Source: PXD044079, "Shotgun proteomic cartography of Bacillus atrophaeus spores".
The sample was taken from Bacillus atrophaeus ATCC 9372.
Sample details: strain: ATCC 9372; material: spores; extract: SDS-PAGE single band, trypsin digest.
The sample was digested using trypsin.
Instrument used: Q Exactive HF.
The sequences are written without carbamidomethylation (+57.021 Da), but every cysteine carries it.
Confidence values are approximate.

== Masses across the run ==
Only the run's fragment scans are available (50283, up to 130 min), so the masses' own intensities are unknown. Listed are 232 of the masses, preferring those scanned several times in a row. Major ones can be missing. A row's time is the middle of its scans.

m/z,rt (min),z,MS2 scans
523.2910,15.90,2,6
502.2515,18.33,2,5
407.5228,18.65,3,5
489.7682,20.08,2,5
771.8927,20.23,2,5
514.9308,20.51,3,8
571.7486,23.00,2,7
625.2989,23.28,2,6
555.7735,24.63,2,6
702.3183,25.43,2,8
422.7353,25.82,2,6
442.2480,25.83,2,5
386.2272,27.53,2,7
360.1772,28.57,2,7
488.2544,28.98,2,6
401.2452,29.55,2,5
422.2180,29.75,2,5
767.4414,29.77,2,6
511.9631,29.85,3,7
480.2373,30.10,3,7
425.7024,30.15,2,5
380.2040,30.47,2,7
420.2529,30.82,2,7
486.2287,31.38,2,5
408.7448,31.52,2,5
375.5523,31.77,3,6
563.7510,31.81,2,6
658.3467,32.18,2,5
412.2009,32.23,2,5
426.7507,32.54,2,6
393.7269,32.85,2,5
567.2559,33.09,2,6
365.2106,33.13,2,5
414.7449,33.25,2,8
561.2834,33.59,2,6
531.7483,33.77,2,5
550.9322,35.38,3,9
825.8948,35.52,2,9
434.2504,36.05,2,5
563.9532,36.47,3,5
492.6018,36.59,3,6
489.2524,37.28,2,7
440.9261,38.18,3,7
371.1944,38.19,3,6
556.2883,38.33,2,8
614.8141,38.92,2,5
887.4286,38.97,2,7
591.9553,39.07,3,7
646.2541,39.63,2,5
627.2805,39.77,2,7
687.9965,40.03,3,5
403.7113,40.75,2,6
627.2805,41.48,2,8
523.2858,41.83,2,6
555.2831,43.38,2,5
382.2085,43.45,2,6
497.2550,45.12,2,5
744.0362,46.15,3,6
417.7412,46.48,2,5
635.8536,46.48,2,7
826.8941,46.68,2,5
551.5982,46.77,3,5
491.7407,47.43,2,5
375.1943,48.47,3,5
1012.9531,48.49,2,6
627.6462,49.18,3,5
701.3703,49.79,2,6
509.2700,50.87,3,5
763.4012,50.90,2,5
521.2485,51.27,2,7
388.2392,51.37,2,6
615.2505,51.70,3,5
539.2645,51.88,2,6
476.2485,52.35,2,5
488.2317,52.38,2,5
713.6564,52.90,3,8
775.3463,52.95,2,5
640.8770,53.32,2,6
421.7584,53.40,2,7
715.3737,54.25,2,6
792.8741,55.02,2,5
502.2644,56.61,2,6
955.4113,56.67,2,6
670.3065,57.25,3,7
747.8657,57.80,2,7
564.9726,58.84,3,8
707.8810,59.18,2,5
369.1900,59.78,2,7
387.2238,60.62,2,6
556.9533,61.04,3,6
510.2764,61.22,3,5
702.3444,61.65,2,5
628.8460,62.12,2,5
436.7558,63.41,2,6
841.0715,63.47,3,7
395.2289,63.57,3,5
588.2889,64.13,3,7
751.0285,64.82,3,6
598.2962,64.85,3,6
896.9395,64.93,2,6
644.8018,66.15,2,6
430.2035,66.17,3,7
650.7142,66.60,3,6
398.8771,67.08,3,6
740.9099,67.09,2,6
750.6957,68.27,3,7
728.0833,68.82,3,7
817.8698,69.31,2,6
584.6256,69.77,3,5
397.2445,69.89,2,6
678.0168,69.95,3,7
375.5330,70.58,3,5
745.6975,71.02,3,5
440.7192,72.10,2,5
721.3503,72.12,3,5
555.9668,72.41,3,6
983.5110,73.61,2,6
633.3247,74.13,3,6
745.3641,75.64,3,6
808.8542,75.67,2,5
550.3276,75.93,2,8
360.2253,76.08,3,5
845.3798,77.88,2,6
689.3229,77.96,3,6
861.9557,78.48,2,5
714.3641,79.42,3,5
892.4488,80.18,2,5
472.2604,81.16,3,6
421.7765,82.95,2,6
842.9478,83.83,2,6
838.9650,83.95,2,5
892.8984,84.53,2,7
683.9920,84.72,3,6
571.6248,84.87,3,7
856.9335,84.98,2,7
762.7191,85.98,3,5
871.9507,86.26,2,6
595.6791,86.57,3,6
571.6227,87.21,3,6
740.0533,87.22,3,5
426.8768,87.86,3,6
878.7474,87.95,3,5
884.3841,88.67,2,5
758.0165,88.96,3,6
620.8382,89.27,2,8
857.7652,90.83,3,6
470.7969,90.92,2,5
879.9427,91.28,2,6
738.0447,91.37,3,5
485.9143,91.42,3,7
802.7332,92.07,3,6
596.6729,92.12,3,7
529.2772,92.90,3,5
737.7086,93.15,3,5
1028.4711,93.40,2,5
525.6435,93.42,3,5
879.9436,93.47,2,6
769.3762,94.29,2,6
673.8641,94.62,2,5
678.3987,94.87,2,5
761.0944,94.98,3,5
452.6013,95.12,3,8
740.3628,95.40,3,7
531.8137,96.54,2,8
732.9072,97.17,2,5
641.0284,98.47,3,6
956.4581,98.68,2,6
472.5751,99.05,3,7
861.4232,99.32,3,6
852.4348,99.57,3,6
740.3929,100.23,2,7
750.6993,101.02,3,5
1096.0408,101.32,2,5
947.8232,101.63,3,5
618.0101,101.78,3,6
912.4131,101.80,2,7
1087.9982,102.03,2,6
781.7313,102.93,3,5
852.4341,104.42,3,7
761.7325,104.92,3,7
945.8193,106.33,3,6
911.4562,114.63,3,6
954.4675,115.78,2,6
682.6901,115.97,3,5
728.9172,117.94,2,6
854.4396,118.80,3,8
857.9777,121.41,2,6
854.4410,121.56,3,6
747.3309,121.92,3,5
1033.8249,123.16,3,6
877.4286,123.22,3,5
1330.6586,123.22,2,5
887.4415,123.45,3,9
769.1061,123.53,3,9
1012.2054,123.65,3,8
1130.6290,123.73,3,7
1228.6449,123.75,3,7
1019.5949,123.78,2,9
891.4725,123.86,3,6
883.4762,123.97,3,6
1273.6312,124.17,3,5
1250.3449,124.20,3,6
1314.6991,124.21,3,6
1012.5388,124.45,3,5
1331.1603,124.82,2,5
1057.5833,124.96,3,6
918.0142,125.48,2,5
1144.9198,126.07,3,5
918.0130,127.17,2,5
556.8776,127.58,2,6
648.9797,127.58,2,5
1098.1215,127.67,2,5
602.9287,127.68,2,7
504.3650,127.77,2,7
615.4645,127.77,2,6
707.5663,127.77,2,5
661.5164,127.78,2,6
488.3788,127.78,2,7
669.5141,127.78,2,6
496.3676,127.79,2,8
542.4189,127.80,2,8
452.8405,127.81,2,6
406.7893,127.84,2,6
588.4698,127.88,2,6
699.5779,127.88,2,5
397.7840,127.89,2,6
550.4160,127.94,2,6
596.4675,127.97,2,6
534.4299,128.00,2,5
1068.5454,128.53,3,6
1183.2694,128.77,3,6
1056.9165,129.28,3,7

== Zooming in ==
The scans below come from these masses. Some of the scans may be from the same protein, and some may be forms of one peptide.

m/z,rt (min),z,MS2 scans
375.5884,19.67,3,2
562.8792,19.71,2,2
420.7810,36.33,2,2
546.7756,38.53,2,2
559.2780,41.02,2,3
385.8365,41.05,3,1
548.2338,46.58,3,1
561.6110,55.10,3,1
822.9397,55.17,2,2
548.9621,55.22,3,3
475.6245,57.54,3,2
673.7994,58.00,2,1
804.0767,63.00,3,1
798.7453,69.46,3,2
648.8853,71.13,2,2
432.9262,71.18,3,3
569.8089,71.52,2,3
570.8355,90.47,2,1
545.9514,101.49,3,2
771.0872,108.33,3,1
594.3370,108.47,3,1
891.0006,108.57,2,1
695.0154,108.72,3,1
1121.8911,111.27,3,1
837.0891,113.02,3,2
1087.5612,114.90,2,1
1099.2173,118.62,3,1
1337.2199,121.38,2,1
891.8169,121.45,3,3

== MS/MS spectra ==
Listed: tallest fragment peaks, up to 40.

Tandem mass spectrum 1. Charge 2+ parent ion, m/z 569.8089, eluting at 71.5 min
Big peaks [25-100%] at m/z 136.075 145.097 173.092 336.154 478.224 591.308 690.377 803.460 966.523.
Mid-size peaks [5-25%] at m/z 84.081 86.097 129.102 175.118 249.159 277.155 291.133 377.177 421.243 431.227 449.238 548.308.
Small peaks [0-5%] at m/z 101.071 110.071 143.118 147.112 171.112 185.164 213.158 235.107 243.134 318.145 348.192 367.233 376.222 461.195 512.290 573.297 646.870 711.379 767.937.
Assignment: TAYLVITSDR [secure]
Protein: ATP synthase gamma chain (atpG, A0ABN3ZGM3)
Fragment assignments: y(6)+ (690.377); Imm-Y (136.075); y(5)+ (591.308); b(3)+ (336.154); y(7)+ (803.460); a(2)+ (145.097); b(2)+ (173.092); y(4)+ (478.224); y(8)+ (966.523); y(1)+ (175.118); int. YL-CO (249.159); int. YL (277.155); Imm-L/I (86.097); b(4)+ (449.238); y(3)+ (377.177); b(4)-H2O+ (431.227); a(4)+ (421.243); b(5)+ (548.308); int. LV (213.158); int. LV-CO (185.164); int. YLV (376.222); int. AYL (348.192); b(3)-H2O+ (318.145); int. AY (235.107); y(4)-NH3+ (461.195); y(5)-H2O+ (573.297)

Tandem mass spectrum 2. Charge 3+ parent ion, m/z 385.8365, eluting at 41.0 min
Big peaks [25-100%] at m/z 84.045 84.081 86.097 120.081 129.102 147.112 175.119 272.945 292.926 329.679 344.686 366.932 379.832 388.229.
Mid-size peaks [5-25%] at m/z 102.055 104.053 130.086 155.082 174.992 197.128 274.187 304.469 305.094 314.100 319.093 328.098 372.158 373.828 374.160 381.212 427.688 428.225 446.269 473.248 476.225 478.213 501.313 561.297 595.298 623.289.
Assignment: EATGEELNVR, carrying a calcium ion in place of two protons (+37.947 Da) at an undetermined site [probable]
Protein: Metal-dependent carboxypeptidase (BATR1942_08895, A0ABN3ZD92)
Fragment assignments: prec-H2O+++ (379.832); Imm-L/I (86.097); y(1)+ (175.119); y(3)+ (388.229); Imm-E-H2O (84.045); a(1)+ (102.055); y(2)+ (274.187); y(7)++ (427.688); y(4)+ (501.313); y(8)++ (478.213)

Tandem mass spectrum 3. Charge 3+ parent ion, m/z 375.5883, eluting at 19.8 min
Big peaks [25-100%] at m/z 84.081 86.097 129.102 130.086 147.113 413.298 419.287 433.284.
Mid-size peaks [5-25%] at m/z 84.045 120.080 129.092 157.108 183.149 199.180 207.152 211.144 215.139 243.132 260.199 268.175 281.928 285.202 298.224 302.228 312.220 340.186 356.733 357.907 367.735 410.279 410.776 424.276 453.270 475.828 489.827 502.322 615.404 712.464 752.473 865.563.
Assignment: RKKPLEIIK [secure]
Protein: Metal-dependent carboxypeptidase (BATR1942_08895, A0ABN3ZD92)
Fragment assignments: y(1)-H2O+ (129.102); Imm-K-NH3 (84.081); b(7)++ (433.284); Imm-L/I (86.097); y(1)-NH3+ (130.086); y(1)+ (147.113); b(3)+ (413.298); y(4)+ (502.322); y(6)++ (356.733); b(8)++ (489.827); b(6)+ (752.473); y(2)+ (260.199); y(8)-H2O++ (475.828); b(5)++ (312.220); b(3)++ (207.152); int. PLEI (453.270); y(5)+ (615.404); int. PL-CO (183.149); b(7)+ (865.563); int. LE (243.132); int. PLE (340.186); b(2)-NH3+ (268.175); b(6)-H2O++ (367.735); Imm-E-H2O (84.045); b(2)+ (285.202); int. LE-CO (215.139); int. PL (211.144); b(7)-H2O++ (424.276); y(6)+ (712.464)

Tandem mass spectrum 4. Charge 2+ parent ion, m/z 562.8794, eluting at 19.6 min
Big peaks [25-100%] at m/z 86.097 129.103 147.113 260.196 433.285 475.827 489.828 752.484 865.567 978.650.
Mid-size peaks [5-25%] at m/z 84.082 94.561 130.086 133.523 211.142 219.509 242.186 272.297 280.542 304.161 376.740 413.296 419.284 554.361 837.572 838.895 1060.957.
The same neutral mass as scan 3, in a different charge state and at about the same time. Shared peaks include scan 3's b(3)+, b(6)+, b(7)+, b(7)++, b(8)++, y(1)+ and y(2)+.
Assignment: RKKPLEIIK [secure]
Protein: Metal-dependent carboxypeptidase (BATR1942_08895, A0ABN3ZD92)
Fragment assignments: b(7)++ (433.285); b(8)++ (489.828); y(1)+ (147.113); y(2)+ (260.196); b(6)+ (752.484); b(7)+ (865.567); y(8)-H2O++ (475.827); b(8)+ (978.650); Imm-L/I (86.097); y(1)-H2O+ (129.103); y(1)-NH3+ (130.086); y(2)-H2O+ (242.186); b(6)++ (376.740); Imm-K-NH3 (84.082); a(7)+ (837.572); prec-NH3++ (554.361); b(3)+ (413.296)

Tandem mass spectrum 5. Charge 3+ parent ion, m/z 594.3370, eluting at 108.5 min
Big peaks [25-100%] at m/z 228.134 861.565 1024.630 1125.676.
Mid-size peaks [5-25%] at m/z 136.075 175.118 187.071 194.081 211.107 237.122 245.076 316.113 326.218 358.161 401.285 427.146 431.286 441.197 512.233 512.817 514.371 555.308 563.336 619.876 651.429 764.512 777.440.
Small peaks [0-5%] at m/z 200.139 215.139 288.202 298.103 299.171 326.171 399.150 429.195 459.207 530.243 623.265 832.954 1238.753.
Assignment: VQADELTYPLHIIIR [secure]
Protein: Metal-dependent carboxypeptidase (BATR1942_08895, A0ABN3ZD92)
Fragment assignments: y(7)+ (861.565); b(2)+ (228.134); y(8)+ (1024.630); y(9)+ (1125.676); y(7)++ (431.286); b(2)-NH3+ (211.107); int. ADE (316.113); y(5)+ (651.429); int. DE (245.076); y(4)+ (514.371); Imm-Y (136.075); y(8)++ (512.817); y(5)++ (326.218); int. AD (187.071); y(3)+ (401.285); y(1)+ (175.118); y(13)++ (777.440); y(6)+ (764.512); y(9)++ (563.336); int. DEL (358.161); int. LT (215.139); y(14)-NH3++ (832.954); b(3)+ (299.171); int. ADEL (429.195); int. ADE-H2O (298.103); y(10)+ (1238.753); int. DELT (459.207); a(2)+ (200.139); y(2)+ (288.202)

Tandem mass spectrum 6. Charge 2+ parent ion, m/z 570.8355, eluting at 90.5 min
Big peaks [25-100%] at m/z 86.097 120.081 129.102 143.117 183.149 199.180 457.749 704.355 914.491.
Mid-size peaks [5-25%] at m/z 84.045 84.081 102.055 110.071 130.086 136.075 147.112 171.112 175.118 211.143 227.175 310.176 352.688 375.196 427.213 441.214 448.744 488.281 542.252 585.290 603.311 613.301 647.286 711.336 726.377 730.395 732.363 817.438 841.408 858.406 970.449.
Assignment: LLPLTDLGGGGK [secure]
Protein: ATP synthase gamma chain (atpG, A0ABN3ZGM3)
Fragment assignments: Imm-L/I (86.097); y(8)+ (704.355); y(10)++ (457.749); int. LP-CO (183.149); y(10)+ (914.491); a(2)+ (199.180); y(1)-H2O+ (129.102); y(9)+ (817.438); int. LP (211.143); y(10)-H2O++ (448.744); Imm-K-NH3 (84.081); y(6)+ (488.281); b(2)+ (227.175); y(1)+ (147.112); y(7)+ (603.311); y(5)+ (375.196); y(1)-NH3+ (130.086)
Further peaks fit a co-eluting peptide: GIEDIATMYK (2+, m/z 570.78): b(2)+ (171.112); y(2)+ (310.176); y(3)+ (441.214); y(5)+ (613.301); y(7)+ (841.408); y(8)+ (970.449)

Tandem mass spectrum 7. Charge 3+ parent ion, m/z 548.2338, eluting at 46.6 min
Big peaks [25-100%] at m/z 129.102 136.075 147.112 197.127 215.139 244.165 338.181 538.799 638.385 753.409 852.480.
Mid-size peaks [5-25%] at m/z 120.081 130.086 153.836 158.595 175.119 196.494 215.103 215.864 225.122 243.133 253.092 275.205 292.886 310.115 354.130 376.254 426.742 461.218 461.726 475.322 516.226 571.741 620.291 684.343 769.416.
Assignment: not identified

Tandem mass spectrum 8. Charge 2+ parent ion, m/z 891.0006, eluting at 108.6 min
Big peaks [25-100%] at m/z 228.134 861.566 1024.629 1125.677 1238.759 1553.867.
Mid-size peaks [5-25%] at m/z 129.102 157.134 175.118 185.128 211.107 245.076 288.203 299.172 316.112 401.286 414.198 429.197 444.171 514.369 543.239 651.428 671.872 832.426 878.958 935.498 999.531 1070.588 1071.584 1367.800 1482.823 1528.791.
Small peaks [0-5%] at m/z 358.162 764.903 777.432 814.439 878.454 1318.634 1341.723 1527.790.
The same neutral mass as scan 5, in a different charge state and at about the same time. Recurring here: scan 5's y(3)+, y(4)+, y(5)+, y(7)+, y(8)+, y(9)+, y(10)+ and y(13)++.
Assignment: VQADELTYPLHIIIR [secure]
Protein: Metal-dependent carboxypeptidase (BATR1942_08895, A0ABN3ZD92)
Fragment assignments: y(7)+ (861.566); y(9)+ (1125.677); y(8)+ (1024.629); y(13)+ (1553.867); b(2)+ (228.134); y(10)+ (1238.759); y(12)+ (1482.823); y(11)+ (1367.800); y(3)+ (401.286); b(2)-NH3+ (211.107); y(5)+ (651.428); y(1)+ (175.118); b(3)+ (299.172); int. ADE (316.112); y(4)+ (514.369); b(4)+ (414.198); int. QADE (444.171); int. DE (245.076); b(5)+ (543.239); y(2)+ (288.203); int. ADEL (429.197); int. DEL (358.162); y(13)++ (777.432)

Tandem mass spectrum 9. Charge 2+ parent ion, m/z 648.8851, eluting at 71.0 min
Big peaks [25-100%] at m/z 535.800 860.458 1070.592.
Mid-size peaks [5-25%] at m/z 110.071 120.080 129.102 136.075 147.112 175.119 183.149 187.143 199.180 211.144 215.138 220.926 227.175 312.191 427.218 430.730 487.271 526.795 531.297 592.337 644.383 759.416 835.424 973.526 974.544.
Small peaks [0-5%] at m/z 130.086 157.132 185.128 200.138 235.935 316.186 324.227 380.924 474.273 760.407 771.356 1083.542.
Relative to scan 6, this peptide measures about 156.10 Da heavier. The peaks in common include that scan's b(2)+. Moved by the same mass: that scan's y(5)+ to 531.297 (y(6)+ here), y(6)+ to 644.383 (y(7)+ here), y(7)+ to 759.416 (y(8)+ here), y(8)+ to 860.458 (y(9)+ here), y(9)+ to 973.526 (y(10)+ here).
Assignment: LLPLTDLGGGGKR [secure]
Protein: ATP synthase gamma chain (atpG, A0ABN3ZGM3)
Fragment assignments: y(11)++ (535.800); y(9)+ (860.458); y(11)+ (1070.592); a(2)+ (199.180); int. LP-CO (183.149); int. LP (211.144); y(6)+ (531.297); y(8)+ (759.416); y(11)-H2O++ (526.795); y(7)+ (644.383); int. PLTD (427.218); int. LT-CO (187.143); b(2)+ (227.175); y(10)+ (973.526); y(1)+ (175.119); int. PLT (312.191); int. LT (215.138); y(9)++ (430.730); y(10)++ (487.271); y(12)++ (592.337); y(5)+ (474.273); b(3)+ (324.227)

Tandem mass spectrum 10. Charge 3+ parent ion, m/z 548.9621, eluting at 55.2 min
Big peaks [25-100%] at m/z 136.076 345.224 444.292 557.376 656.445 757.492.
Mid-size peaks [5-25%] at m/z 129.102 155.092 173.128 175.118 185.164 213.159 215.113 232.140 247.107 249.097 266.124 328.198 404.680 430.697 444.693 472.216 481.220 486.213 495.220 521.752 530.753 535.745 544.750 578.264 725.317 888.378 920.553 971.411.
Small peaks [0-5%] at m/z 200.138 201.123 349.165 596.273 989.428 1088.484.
Assignment: HQSKDEYTVIVIGR [secure]
Protein: ATP synthase gamma chain (atpG, A0ABN3ZGM3)
Fragment assignments: y(5)+ (557.376); y(4)+ (444.292); y(6)+ (656.445); y(7)+ (757.492); y(3)+ (345.224); Imm-Y (136.076); b(2)+ (266.124); b(8)-H2O++ (486.213); int. VI-CO (185.164); b(9)-H2O++ (535.745); int. TV-CO (173.128); int. VI (213.159); b(6)+ (725.317); y(1)+ (175.118); y(2)+ (232.140); y(3)-NH3+ (328.198); b(2)-NH3+ (249.097); b(8)++ (495.220); y(8)+ (920.553); b(7)++ (444.693); b(9)++ (544.750); y(2)-NH3+ (215.113); b(8)-H2O+ (971.411); b(5)-H2O+ (578.264); b(7)+ (888.378); b(8)+ (989.428); int. TV (201.123); b(5)+ (596.273); b(9)+ (1088.484)

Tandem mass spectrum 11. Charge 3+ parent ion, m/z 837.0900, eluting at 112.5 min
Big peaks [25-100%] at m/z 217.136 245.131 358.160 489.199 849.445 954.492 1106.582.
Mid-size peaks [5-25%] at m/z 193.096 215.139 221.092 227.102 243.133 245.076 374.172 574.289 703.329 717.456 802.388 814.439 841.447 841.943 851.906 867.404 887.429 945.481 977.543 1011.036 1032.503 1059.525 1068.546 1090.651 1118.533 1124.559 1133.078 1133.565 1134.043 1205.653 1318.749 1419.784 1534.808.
Assignment: MLEDLPEFDTLVEKGEFQQIK [secure]
Protein: Metal-dependent carboxypeptidase (BATR1942_08895, A0ABN3ZD92)
Fragment assignments: a(2)+ (217.136); y(16)++ (954.492); b(4)+ (489.199); b(2)+ (245.131); y(7)+ (849.445); int. LED (358.160); y(9)+ (1106.582); y(10)+ (1205.653); y(8)+ (977.543); y(17)++ (1011.036); int. PE (227.102); y(19)++ (1133.078); y(14)++ M+1 (841.943); y(18)++ (1068.546); b(3)+ (374.172); y(14)++ (841.447); int. PEFDTL (703.329); int. ED (245.076); y(19)-NH3++ (1124.559); y(12)+ (1419.784); int. LE (243.133); y(11)+ (1318.749); y(13)+ (1534.808); y(16)-H2O++ (945.481); int. TL (215.139)

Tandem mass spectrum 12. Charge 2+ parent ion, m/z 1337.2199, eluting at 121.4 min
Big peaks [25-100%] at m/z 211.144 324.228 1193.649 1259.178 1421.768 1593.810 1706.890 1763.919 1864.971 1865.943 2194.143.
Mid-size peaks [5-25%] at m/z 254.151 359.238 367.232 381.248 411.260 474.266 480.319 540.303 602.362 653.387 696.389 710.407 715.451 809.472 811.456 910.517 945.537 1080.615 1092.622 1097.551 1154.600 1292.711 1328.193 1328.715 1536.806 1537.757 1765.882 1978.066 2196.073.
Assignment: GVPIISELTGLGDEVTFTEIKDLAR [secure]
Protein: ATP synthase gamma chain (atpG, A0ABN3ZGM3)
Fragment assignments: y(14)+ (1593.810); y(16)+ (1763.919); y(17)+ (1864.971); y(23)++ (1259.178); y(20)+ (2194.143); y(10)+ (1193.649); int. PII (324.228); y(12)+ (1421.768); y(15)+ (1706.890); int. PI (211.144); y(18)+ (1978.066); y(3)+ (359.238); int. PIISE (540.303); y(13)+ (1536.806); y(8)+ (945.537); y(11)+ (1292.711); b(3)+ (254.151); b(5)+ (480.319); y(6)+ (715.451); y(5)+ (602.362); y(4)+ (474.266); int. PIISEL (653.387); prec-NH3++ (1328.715); y(9)+ (1092.622); b(4)+ (367.232); b(8)+ (809.472); b(9)+ (910.517); y(20)++ (1097.551); b(11)+ (1080.615); b(7)+ (696.389); prec-H2O++ (1328.193); int. PIIS (411.260)

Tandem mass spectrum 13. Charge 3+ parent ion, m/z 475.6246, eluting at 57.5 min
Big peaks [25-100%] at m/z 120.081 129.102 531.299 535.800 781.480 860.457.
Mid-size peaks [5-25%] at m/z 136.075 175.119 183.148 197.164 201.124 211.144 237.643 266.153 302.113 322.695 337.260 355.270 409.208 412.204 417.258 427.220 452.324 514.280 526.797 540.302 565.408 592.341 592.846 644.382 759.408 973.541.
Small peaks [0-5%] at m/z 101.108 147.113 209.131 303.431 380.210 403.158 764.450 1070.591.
Against scan 9, the neutral mass is about 128.10 Da heavier. Shared peaks include scan 9's y(6)+, y(7)+, y(8)+, y(9)+, y(10)+, y(11)+, y(11)++ and y(12)++. Shifted by that mass: that scan's b(2)+ to 355.270 (b(3)+ here), b(3)+ to 452.324 (b(4)+ here).
Assignment: KLLPLTDLGGGGKR [secure]
Protein: ATP synthase gamma chain (atpG, A0ABN3ZGM3)
Fragment assignments: y(6)+ (531.299); b(7)+ (781.480); y(11)++ (535.800); y(9)+ (860.457); y(6)++ (266.153); int. PLTD (427.220); y(7)+ (644.382); y(1)+ (175.119); b(3)+ (355.270); int. LP-CO (183.148); y(8)+ (759.408); int. LP (211.144); y(5)++ (237.643); b(3)-H2O+ (337.260); y(7)++ (322.695); b(4)+ (452.324); int. PLTDL (540.302); b(5)+ (565.408); y(11)-H2O++ (526.797); y(12)++ M+1 (592.846); y(12)++ (592.341); y(10)+ (973.541); y(4)+ (417.258); a(1)+ (101.108); b(7)-NH3+ (764.450); y(4)++ (209.131); y(8)++ (380.210); y(11)+ (1070.591)

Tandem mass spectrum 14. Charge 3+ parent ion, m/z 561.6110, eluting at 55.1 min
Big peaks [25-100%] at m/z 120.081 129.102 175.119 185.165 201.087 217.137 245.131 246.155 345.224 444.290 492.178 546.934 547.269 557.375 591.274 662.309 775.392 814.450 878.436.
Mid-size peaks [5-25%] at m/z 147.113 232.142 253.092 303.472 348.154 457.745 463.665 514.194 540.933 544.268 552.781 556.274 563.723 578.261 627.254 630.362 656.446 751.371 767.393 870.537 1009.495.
Compared with scan 10, the neutral mass is about 37.95 Da heavier. Shared peaks include scan 10's y(1)+, y(2)+, y(3)+, y(4)+, y(5)+ and y(6)+. Shifted by that mass, divided by the ion's charge: scan 10's b(7)++ to 463.665, b(8)++ to 514.194, b(9)++ to 563.723.
Assignment: HQSKDEYTVIVIGR with a calcium ion in place of two protons (+37.947 Da) (unlocalised) [probable]
Protein: ATP synthase gamma chain (atpG, A0ABN3ZGM3)
Fragment assignments: y(5)+ (557.375); y(4)+ (444.290); y(1)+ (175.119); y(3)+ (345.224); y(6)+ (656.446); b(9)++ (563.723); b(5)-H2O+ (578.261); y(9)++ (544.268); y(2)+ (232.142); b(7)++ (463.665); b(8)++ (514.194)

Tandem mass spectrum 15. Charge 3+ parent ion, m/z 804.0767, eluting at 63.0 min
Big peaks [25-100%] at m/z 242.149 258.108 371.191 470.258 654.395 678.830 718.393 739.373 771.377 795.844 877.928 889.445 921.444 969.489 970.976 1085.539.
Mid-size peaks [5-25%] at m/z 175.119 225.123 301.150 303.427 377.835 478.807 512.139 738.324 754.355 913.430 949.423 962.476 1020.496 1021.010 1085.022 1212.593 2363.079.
Assignment: IQEVVSNVGQGSGSVNHPM[Oxidation]LVSR [secure]
Protein: ATP synthase gamma chain (atpG, A0ABN3ZGM3)
Fragment assignments: b(2)+ (242.149); b(3)+ (371.191); y(15)++ (771.377); y(18)++ (921.444); y(19)++ (970.976); y(18)-CH4SO++ (889.445); b(4)+ (470.258); y(15)-CH4SO++ (739.373); y(6)+ (718.393); y(8)+ (969.489); y(6)-CH4SO+ (654.395); int. QE (258.108); y(17)++ (877.928); y(13)++ (678.830); y(21)++ (1085.022); y(11)+ (1212.593); y(1)+ (175.119); y(19)-NH3++ (962.476); int. VSN (301.150); y(20)++ (1020.496); b(2)-NH3+ (225.123)

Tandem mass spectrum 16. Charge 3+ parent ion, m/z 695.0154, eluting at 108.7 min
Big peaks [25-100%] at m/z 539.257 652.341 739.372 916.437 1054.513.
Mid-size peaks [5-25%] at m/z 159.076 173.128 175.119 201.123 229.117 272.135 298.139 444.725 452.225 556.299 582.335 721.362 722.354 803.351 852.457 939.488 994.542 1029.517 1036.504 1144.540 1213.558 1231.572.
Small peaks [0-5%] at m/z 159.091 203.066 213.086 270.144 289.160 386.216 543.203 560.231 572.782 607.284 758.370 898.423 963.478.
Assignment: SATDNAKDLIDSLSLSYNR [secure]
Protein: ATP synthase gamma chain (atpG, A0ABN3ZGM3)
Fragment assignments: y(6)+ (739.372); y(4)+ (539.257); y(5)+ (652.341); b(9)+ (916.437); y(9)+ (1054.513); y(3)+ (452.225); y(8)+ (939.488); y(7)+ (852.457); b(8)+ (803.351); int. SL-CO (173.128); b(2)+ (159.076); y(1)+ (175.119); int. SL (201.123); b(12)-H2O+ (1213.558); b(10)+ (1029.517); b(12)+ (1231.572); b(11)+ (1144.540); y(9)-H2O+ (1036.504); y(2)-NH3+ (272.135); y(6)-H2O+ (721.362); int. DL (229.117); y(2)+ (289.160); b(12)-H2O++ (607.284); b(6)+ (560.231); b(11)++ (572.782); int. DS (203.066); b(6)-NH3+ (543.203); b(9)-H2O+ (898.423)

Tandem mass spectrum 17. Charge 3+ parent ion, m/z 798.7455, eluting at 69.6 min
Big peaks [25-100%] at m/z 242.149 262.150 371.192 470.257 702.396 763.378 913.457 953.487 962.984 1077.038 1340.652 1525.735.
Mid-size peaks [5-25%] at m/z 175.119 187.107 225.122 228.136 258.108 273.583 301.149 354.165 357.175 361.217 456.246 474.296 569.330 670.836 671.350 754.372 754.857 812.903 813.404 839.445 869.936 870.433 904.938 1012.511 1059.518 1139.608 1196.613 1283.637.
Relative to scan 15, this peptide measures about 15.99 Da lighter. Shared peaks include that scan's b(2)+, b(3)+, b(4)+ and y(1)+. Moved by the same mass, divided by the ion's charge: scan 15's y(6)+ to 702.396, y(8)+ to 953.487, y(11)+ to 1196.613, y(13)++ to 670.836, y(15)++ to 763.378.
Assignment: IQEVVSNVGQGSGSVNHPMLVSR [secure]
Protein: ATP synthase gamma chain (atpG, A0ABN3ZGM3)
Fragment assignments: y(6)+ (702.396); b(3)+ (371.192); b(2)+ (242.149); y(15)++ (763.378); y(18)++ (913.457); y(19)++ (962.984); y(13)+ (1340.652); b(4)+ (470.257); y(21)++ (1077.038); y(2)+ (262.150); y(15)+ (1525.735); y(8)+ (953.487); y(16)++ M+1 (813.404); y(20)++ (1012.511); y(13)++ (670.836); int. QE (258.108); y(7)+ (839.445); y(3)+ (361.217); y(15)-NH3++ (754.857); y(16)++ (812.903); y(11)+ (1196.613); int. VSN (301.149); y(17)++ M+1 (870.433); b(2)-NH3+ (225.122); int. QEV (357.175); y(12)+ (1283.637); int. QEVV (456.246); y(18)-NH3++ (904.938); y(15)-H2O++ (754.372); y(17)++ (869.936); y(10)+ (1139.608); y(4)+ (474.296); b(3)-NH3+ (354.165); y(1)+ (175.119); int. VS (187.107); b(5)+ (569.330)

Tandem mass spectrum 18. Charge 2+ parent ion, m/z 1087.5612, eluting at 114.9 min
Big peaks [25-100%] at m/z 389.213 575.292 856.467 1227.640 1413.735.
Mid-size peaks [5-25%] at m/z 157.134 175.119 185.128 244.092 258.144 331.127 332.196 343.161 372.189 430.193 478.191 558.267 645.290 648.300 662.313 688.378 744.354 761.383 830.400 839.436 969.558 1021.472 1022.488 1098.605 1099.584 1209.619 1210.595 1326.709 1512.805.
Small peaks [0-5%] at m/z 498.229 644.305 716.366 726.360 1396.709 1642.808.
Assignment: AIFSNEVSVEELPALWNQK [secure]
Protein: Metal-dependent carboxypeptidase (BATR1942_08895, A0ABN3ZD92)
Fragment assignments: y(7)+ (856.467); y(12)+ (1413.735); y(4)+ (575.292); y(10)+ (1227.640); y(3)+ (389.213); y(8)+ (969.558); b(6)+ (662.313); y(5)+ (688.378); y(13)+ (1512.805); y(9)+ (1098.605); y(7)-NH3+ (839.436); int. FSNE (478.191); b(8)-H2O+ (830.400); y(11)+ (1326.709); b(2)+ (185.128); b(6)-NH3+ (645.290); b(7)-NH3+ (744.354); int. SNE (331.127); a(2)+ (157.134); int. NEV (343.161); y(3)-NH3+ (372.189); y(10)-H2O+ (1209.619); y(4)-NH3+ (558.267); int. NE (244.092); y(2)-NH3+ (258.144); y(10)-NH3+ (1210.595); b(7)+ (761.383); b(3)+ (332.196); int. SNEV (430.193); b(6)-H2O+ (644.305); y(12)-NH3+ (1396.709)

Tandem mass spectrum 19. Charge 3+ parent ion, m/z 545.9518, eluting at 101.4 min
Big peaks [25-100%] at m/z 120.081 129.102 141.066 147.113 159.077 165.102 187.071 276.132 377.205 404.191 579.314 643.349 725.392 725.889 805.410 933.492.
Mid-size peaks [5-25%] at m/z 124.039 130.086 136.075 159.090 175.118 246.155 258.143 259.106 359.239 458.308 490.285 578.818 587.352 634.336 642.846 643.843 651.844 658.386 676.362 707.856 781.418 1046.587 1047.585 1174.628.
Assignment: GEFQQIKEWLTEK [secure]
Protein: Metal-dependent carboxypeptidase (BATR1942_08895, A0ABN3ZD92)
Fragment assignments: Imm-F (120.081); a(2)+ (159.077); y(1)-H2O+ (129.102); y(11)++ M+1 (725.889); b(2)+ (187.071); y(11)++ (725.392); y(3)+ (377.205); y(6)+ (805.410); y(10)-NH3++ (643.349); y(1)+ (147.113); y(7)+ (933.492); int. FQ (276.132); int. FQQ (404.191); y(9)-NH3++ (579.314); y(5)+ (676.362); y(4)+ (490.285); y(10)-H2O++ (642.846); y(9)-H2O++ (578.818); y(2)-H2O+ (258.143); y(1)-NH3+ (130.086); y(9)+ (1174.628); y(8)+ M+1 (1047.585); y(10)++ (651.844); y(8)+ (1046.587); Imm-W (159.090)

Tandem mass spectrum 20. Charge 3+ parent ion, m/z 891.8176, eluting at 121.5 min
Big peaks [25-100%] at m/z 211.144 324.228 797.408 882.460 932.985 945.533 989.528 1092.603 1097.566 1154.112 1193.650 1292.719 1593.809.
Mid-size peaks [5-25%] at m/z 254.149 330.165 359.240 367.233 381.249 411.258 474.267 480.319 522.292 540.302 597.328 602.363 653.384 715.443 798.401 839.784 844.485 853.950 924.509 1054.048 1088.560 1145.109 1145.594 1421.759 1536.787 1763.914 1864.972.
The same neutral mass as scan 12, in a different charge state and at about the same time. Shared peaks include that scan's y(10)+, y(11)+, y(12)+, y(13)+, y(14)+, y(16)+, y(17)+ and y(20)++.
Assignment: GVPIISELTGLGDEVTFTEIKDLAR [secure]
Protein: ATP synthase gamma chain (atpG, A0ABN3ZGM3)
Fragment assignments: int. PI (211.144); y(10)+ (1193.650); y(16)++ (882.460); y(17)++ (932.985); y(20)++ (1097.566); y(21)++ (1154.112); y(14)+ (1593.809); y(14)++ (797.408); y(8)+ (945.533); y(18)++ (989.528); int. PII (324.228); y(9)+ (1092.603); y(11)+ (1292.719); y(3)+ (359.240); b(3)+ (254.149); int. PIISE (540.302); y(5)+ (602.363); y(16)+ (1763.914); y(4)+ (474.267); y(7)+ (844.485); y(12)+ (1421.759); y(15)++ (853.950); y(6)+ (715.443); y(19)++ (1054.048); y(23)+++ (839.784); b(4)+ (367.233); y(10)++ (597.328); y(13)+ (1536.787); int. PIISEL (653.384); int. PIIS (411.258); int. ISE (330.165); b(5)+ (480.319); y(21)-NH3++ (1145.594); y(17)+ (1864.972); y(21)-H2O++ (1145.109); y(20)-H2O++ (1088.560)

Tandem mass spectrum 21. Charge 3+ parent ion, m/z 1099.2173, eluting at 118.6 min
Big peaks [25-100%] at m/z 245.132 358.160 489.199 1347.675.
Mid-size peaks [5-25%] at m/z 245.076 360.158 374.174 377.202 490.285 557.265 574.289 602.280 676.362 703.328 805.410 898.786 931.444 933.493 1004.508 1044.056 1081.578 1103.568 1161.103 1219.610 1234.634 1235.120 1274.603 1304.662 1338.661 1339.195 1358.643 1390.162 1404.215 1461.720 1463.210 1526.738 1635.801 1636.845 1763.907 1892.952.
Against scan 11, the neutral mass is about 786.38 Da heavier. Shared peaks include that scan's b(2)+, b(3)+ and b(4)+. Moved by the same mass, divided by the ion's charge: scan 11's y(7)+ to 1635.801 (y(13)+ here), y(8)+ to 1763.907 (y(14)+ here), y(9)+ to 1892.952 (y(15)+ here), y(14)++ to 1234.634 (y(20)++ here), y(16)++ to 1347.675 (y(22)++ here).
Assignment: MLEDLPEFDTLVEKGEFQQIKEWLTEK [secure]
Protein: Metal-dependent carboxypeptidase (BATR1942_08895, A0ABN3ZD92)
Fragment assignments: y(22)++ (1347.675); b(4)+ (489.199); b(2)+ (245.132); int. LED (358.160); a(5)+ (574.289); y(22)-NH3++ (1339.195); b(3)+ (374.174); y(13)+ (1635.801); y(22)-H2O++ (1338.661); y(5)+ (676.362); y(15)+ (1892.952); y(18)++ (1103.568); y(3)+ (377.202); y(24)++ (1461.720); y(14)+ (1763.907); b(5)+ (602.280); int. ED (245.076); y(23)++ (1404.215); y(6)+ (805.410); y(4)+ (490.285); y(7)+ (933.493); int. PEFDTL (703.328); y(19)++ (1161.103); y(17)-H2O++ (1044.056); y(20)++ (1234.634)

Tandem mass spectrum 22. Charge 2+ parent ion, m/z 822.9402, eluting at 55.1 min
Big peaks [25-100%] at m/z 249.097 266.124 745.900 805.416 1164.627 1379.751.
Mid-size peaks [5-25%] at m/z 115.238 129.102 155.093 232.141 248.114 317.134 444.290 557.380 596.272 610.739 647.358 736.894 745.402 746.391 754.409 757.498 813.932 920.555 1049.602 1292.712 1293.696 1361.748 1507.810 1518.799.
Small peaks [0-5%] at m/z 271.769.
Same neutral mass as scan 10, in a different charge state and at about the same time. The peaks in common include scan 10's b(2)+, b(5)+, y(2)+, y(4)+, y(5)+, y(7)+ and y(8)+.
Assignment: HQSKDEYTVIVIGR [secure]
Protein: ATP synthase gamma chain (atpG, A0ABN3ZGM3)
Fragment assignments: y(12)+ (1379.751); b(2)+ (266.124); b(2)-NH3+ (249.097); y(13)-NH3++ (745.900); y(10)+ (1164.627); y(9)+ (1049.602); prec-H2O++ (813.932); y(8)+ (920.555); y(13)-H2O++ (745.402); y(11)+ (1292.712); y(13)++ (754.409); y(4)+ (444.290); b(2)-H2O+ (248.114); y(7)+ (757.498); y(13)+ (1507.810); y(2)+ (232.141); y(5)+ (557.380); y(12)-H2O+ (1361.748); b(5)+ (596.272)

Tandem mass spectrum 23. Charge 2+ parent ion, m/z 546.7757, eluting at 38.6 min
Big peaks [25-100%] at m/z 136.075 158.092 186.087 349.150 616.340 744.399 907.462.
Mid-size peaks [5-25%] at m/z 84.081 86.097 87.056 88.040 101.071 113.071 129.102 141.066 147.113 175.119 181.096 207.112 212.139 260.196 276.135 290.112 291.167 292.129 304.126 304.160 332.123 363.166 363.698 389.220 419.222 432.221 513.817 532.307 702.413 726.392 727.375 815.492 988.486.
Assignment: NAYQAIQER [secure]
Protein: ATP synthase gamma chain (atpG, A0ABN3ZGM3)
Fragment assignments: y(5)+ (616.340); Imm-Y (136.075); a(2)+ (158.092); y(6)+ (744.399); y(7)+ (907.462); b(2)+ (186.087); b(3)+ (349.150); y(6)-NH3+ (727.375); y(3)+ (432.221); y(1)+ (175.119); int. YQ (292.129); b(3)-NH3+ (332.123); Imm-L/I (86.097); y(2)+ (304.160); int. AYQ (363.166); y(6)-H2O++ (363.698); Imm-Q (101.071); y(6)-H2O+ (726.392); a(1)+ (87.056)

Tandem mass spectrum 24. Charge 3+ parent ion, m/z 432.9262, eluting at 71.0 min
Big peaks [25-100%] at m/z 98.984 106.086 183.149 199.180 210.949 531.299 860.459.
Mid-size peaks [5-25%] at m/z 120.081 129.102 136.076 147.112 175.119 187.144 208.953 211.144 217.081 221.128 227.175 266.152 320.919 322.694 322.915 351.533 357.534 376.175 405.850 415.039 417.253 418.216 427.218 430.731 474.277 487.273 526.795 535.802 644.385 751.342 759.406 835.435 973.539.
The same neutral mass as scan 9, at another charge and at about the same time. Recurring here: that scan's y(6)+, y(7)+, y(8)+, y(9)+, y(9)++, y(10)+, y(10)++ and y(11)++.
Assignment: LLPLTDLGGGGKR [secure]
Protein: ATP synthase gamma chain (atpG, A0ABN3ZGM3)
Fragment assignments: a(2)+ (199.180); y(9)+ (860.459); y(6)+ (531.299); y(11)++ (535.802); y(11)+++ (357.534); y(7)+ (644.385); y(9)++ (430.731); int. PLTD (427.218); y(1)+ (175.119); y(10)++ (487.273); y(7)++ (322.694); y(10)+ (973.539); y(8)+ (759.406); y(11)-H2O++ (526.795); b(2)+ (227.175); y(5)+ (474.277); y(6)++ (266.152); y(4)+ (417.253)

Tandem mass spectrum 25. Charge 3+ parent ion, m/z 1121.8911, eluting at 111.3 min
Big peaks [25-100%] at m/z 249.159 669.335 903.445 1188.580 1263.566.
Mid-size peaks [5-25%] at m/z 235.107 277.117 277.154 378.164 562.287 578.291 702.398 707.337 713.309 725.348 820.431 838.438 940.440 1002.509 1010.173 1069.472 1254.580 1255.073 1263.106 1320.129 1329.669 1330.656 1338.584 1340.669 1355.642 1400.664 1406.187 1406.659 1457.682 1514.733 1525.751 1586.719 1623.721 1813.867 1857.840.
Assignment: SFVPYMDKIQEVVSNVGQGSGSVNHPMLVSR with an M+2 precursor [outside chance]; or SFVPYMDKIQEVVSN[Deamidated]VGQGSGSVNHPMLVSR with an M+1 precursor [outside chance]; or SFVPYMDKIQ[Deamidated]EVVSNVGQGSGSVNHPMLVSR with an M+1 precursor [outside chance]
Protein: ATP synthase gamma chain (atpG, A0ABN3ZGM3), if the peptide is right
Fragment assignments for the leading candidate: y(6)+ (702.398); b(2)+ (235.107); y(28)++ (1514.733); y(15)+ (1525.751); y(28)+++ (1010.173); b(18)-H2O++ (1002.509); y(13)+ (1340.669); b(25)++ (1330.656)

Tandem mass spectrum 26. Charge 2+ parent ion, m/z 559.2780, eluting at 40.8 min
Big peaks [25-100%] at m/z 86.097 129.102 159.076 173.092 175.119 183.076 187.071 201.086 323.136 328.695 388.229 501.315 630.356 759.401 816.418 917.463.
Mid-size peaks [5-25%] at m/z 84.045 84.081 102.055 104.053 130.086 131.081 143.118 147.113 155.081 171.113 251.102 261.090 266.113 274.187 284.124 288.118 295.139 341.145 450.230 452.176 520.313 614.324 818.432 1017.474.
Compared with scan 2, this peptide measures about 37.95 Da lighter. Recurring here: scan 2's y(1)+, y(2)+, y(3)+ and y(4)+.
Assignment: EATGEELNVR [secure]
Protein: Metal-dependent carboxypeptidase (BATR1942_08895, A0ABN3ZD92)
Fragment assignments: y(5)+ (630.356); y(7)+ (816.418); a(2)+ (173.092); y(4)+ (501.315); y(1)+ (175.119); y(8)+ (917.463); y(3)+ (388.229); y(6)+ (759.401); Imm-L/I (86.097); b(2)-H2O+ (183.076); int. TG (159.076); b(2)+ (201.086); int. GE (187.071); a(1)+ (102.055); b(3)-H2O+ (284.124); y(2)+ (274.187); Imm-E-H2O (84.045); int. TGE (288.118); b(4)-H2O+ (341.145); int. TG-CO (131.081); y(8)-H2O++ (450.230)

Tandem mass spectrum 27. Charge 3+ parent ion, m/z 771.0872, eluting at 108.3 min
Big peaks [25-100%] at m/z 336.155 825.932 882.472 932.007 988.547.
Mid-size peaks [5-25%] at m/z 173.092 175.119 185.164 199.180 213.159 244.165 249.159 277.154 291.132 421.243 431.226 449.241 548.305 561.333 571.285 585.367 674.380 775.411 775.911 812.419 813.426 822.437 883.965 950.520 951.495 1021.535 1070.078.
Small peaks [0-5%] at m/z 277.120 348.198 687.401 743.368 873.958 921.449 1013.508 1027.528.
Compared with scan 1, this peptide measures about 1172.64 Da heavier. Shared peaks include that scan's b(2)+, b(3)+, b(4)+, b(5)+ and y(1)+.
Assignment: TAYLVITSDRGLAGAFNSSVLR [secure]
Protein: ATP synthase gamma chain (atpG, A0ABN3ZGM3)
Fragment assignments: y(17)++ (882.472); y(18)++ (932.007); y(16)++ (825.932); b(3)+ (336.155); y(19)++ (988.547); y(20)++ (1070.078); y(15)++ M+1 (775.911); b(4)+ (449.241); y(13)++ (674.380); y(15)++ (775.411); y(9)+ (950.520); y(1)+ (175.119); b(2)+ (173.092); int. YL (277.154); int. YL-CO (249.159); y(7)+ (822.437); y(10)+ (1021.535); b(5)+ (548.305); int. LV (213.159); a(4)+ (421.243); int. LV-CO (185.164); y(5)+ (561.333); b(4)-H2O+ (431.226); y(17)-NH3++ (873.958)

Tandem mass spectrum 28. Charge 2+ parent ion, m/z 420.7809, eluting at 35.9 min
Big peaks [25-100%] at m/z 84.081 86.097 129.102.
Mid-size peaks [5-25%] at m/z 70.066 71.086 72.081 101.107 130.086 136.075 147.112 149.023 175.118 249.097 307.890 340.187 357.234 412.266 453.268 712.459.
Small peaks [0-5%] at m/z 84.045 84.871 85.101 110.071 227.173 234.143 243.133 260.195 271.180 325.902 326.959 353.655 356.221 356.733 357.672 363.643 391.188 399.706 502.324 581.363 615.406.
Against scan 3, the neutral mass is about 284.20 Da lighter. Shared peaks include that scan's y(1)+, y(2)+, y(4)+, y(5)+, y(6)+ and y(6)++. Shifted by that mass: that scan's b(7)+ to 581.363 (b(5)+ here).
Assignment: KPLEIIK [secure]
Protein: Metal-dependent carboxypeptidase (BATR1942_08895, A0ABN3ZD92)
Fragment assignments: Imm-K-NH3 (84.081); y(1)-H2O+ (129.102); Imm-L/I (86.097); y(1)+ (147.112); y(1)-NH3+ (130.086); int. PLE (340.187); int. PLEI (453.268); y(6)+ (712.459); prec-NH3++ (412.266); Imm-P (70.066); a(1)+ (101.107); y(6)++ (356.733); y(2)+ (260.195); y(5)+ (615.406); b(5)+ (581.363); y(4)+ (502.324); Imm-E-H2O (84.045)

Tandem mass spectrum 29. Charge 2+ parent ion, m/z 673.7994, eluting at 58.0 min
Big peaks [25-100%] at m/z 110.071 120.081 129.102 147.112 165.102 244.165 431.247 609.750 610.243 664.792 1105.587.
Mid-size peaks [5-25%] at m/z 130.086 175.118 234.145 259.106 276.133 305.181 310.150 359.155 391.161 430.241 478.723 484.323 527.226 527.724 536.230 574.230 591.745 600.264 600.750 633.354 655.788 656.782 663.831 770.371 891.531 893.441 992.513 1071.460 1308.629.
Assignment: no reliable match

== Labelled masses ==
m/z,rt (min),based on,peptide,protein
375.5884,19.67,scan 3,RKKPLEIIK,Metal-dependent carboxypeptidase (A0ABN3ZD92)
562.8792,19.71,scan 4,RKKPLEIIK,Metal-dependent carboxypeptidase (A0ABN3ZD92)
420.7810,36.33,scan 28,KPLEIIK,Metal-dependent carboxypeptidase (A0ABN3ZD92)
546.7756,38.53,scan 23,NAYQAIQER,atpG
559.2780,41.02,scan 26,EATGEELNVR,Metal-dependent carboxypeptidase (A0ABN3ZD92)
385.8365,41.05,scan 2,"EATGEELNVR plus a calcium ion in place of two protons (+37.947 Da), site not determined",Metal-dependent carboxypeptidase (A0ABN3ZD92)
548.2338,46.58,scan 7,unlabelled,-
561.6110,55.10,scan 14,HQSKDEYTVIVIGR + a calcium ion in place of two protons (+37.947 Da) (site open),atpG
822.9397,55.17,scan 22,HQSKDEYTVIVIGR,atpG
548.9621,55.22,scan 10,HQSKDEYTVIVIGR,atpG
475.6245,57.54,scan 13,KLLPLTDLGGGGKR,atpG
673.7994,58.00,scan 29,unlabelled,-
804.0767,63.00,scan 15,IQEVVSNVGQGSGSVNHPM[Oxidation]LVSR,atpG
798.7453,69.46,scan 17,IQEVVSNVGQGSGSVNHPMLVSR,atpG
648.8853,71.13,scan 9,LLPLTDLGGGGKR,atpG
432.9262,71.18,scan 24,LLPLTDLGGGGKR,atpG
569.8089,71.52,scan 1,TAYLVITSDR,atpG
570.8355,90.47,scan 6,LLPLTDLGGGGK,atpG
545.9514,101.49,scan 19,GEFQQIKEWLTEK,Metal-dependent carboxypeptidase (A0ABN3ZD92)
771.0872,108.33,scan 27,TAYLVITSDRGLAGAFNSSVLR,atpG
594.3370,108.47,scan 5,VQADELTYPLHIIIR,Metal-dependent carboxypeptidase (A0ABN3ZD92)
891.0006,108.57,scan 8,VQADELTYPLHIIIR,Metal-dependent carboxypeptidase (A0ABN3ZD92)
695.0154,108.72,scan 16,SATDNAKDLIDSLSLSYNR,atpG
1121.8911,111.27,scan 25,SFVPYMDKIQEVVSNVGQGSGSVNHPMLVSR with an M+2 precursor (only a guess),"atpG, if the peptide is right"
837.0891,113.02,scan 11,MLEDLPEFDTLVEKGEFQQIK,Metal-dependent carboxypeptidase (A0ABN3ZD92)
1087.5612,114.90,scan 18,AIFSNEVSVEELPALWNQK,Metal-dependent carboxypeptidase (A0ABN3ZD92)
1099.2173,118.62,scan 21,MLEDLPEFDTLVEKGEFQQIKEWLTEK,Metal-dependent carboxypeptidase (A0ABN3ZD92)
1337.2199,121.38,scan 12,GVPIISELTGLGDEVTFTEIKDLAR,atpG
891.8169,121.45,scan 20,GVPIISELTGLGDEVTFTEIKDLAR,atpG

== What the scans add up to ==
- Scans 1, 6, 9, 10, 12, 13, 14, 15, 16, 17, 20, 22, 23, 24 and 27: 10 peptides of ATP synthase gamma chain (atpG, A0ABN3ZGM3). These scans cover residues 49-71, 76-120, 130-154, 187-200 and 247-265 of its 286 residues. Scan 25 may belong here too.
- Scans 2, 3, 4, 5, 8, 11, 18, 19, 21, 26 and 28: 8 peptides of Metal-dependent carboxypeptidase (BATR1942_08895, A0ABN3ZD92). These scans cover residues 349-363, 369-387, 434-460 and 467-485 of its 501 residues.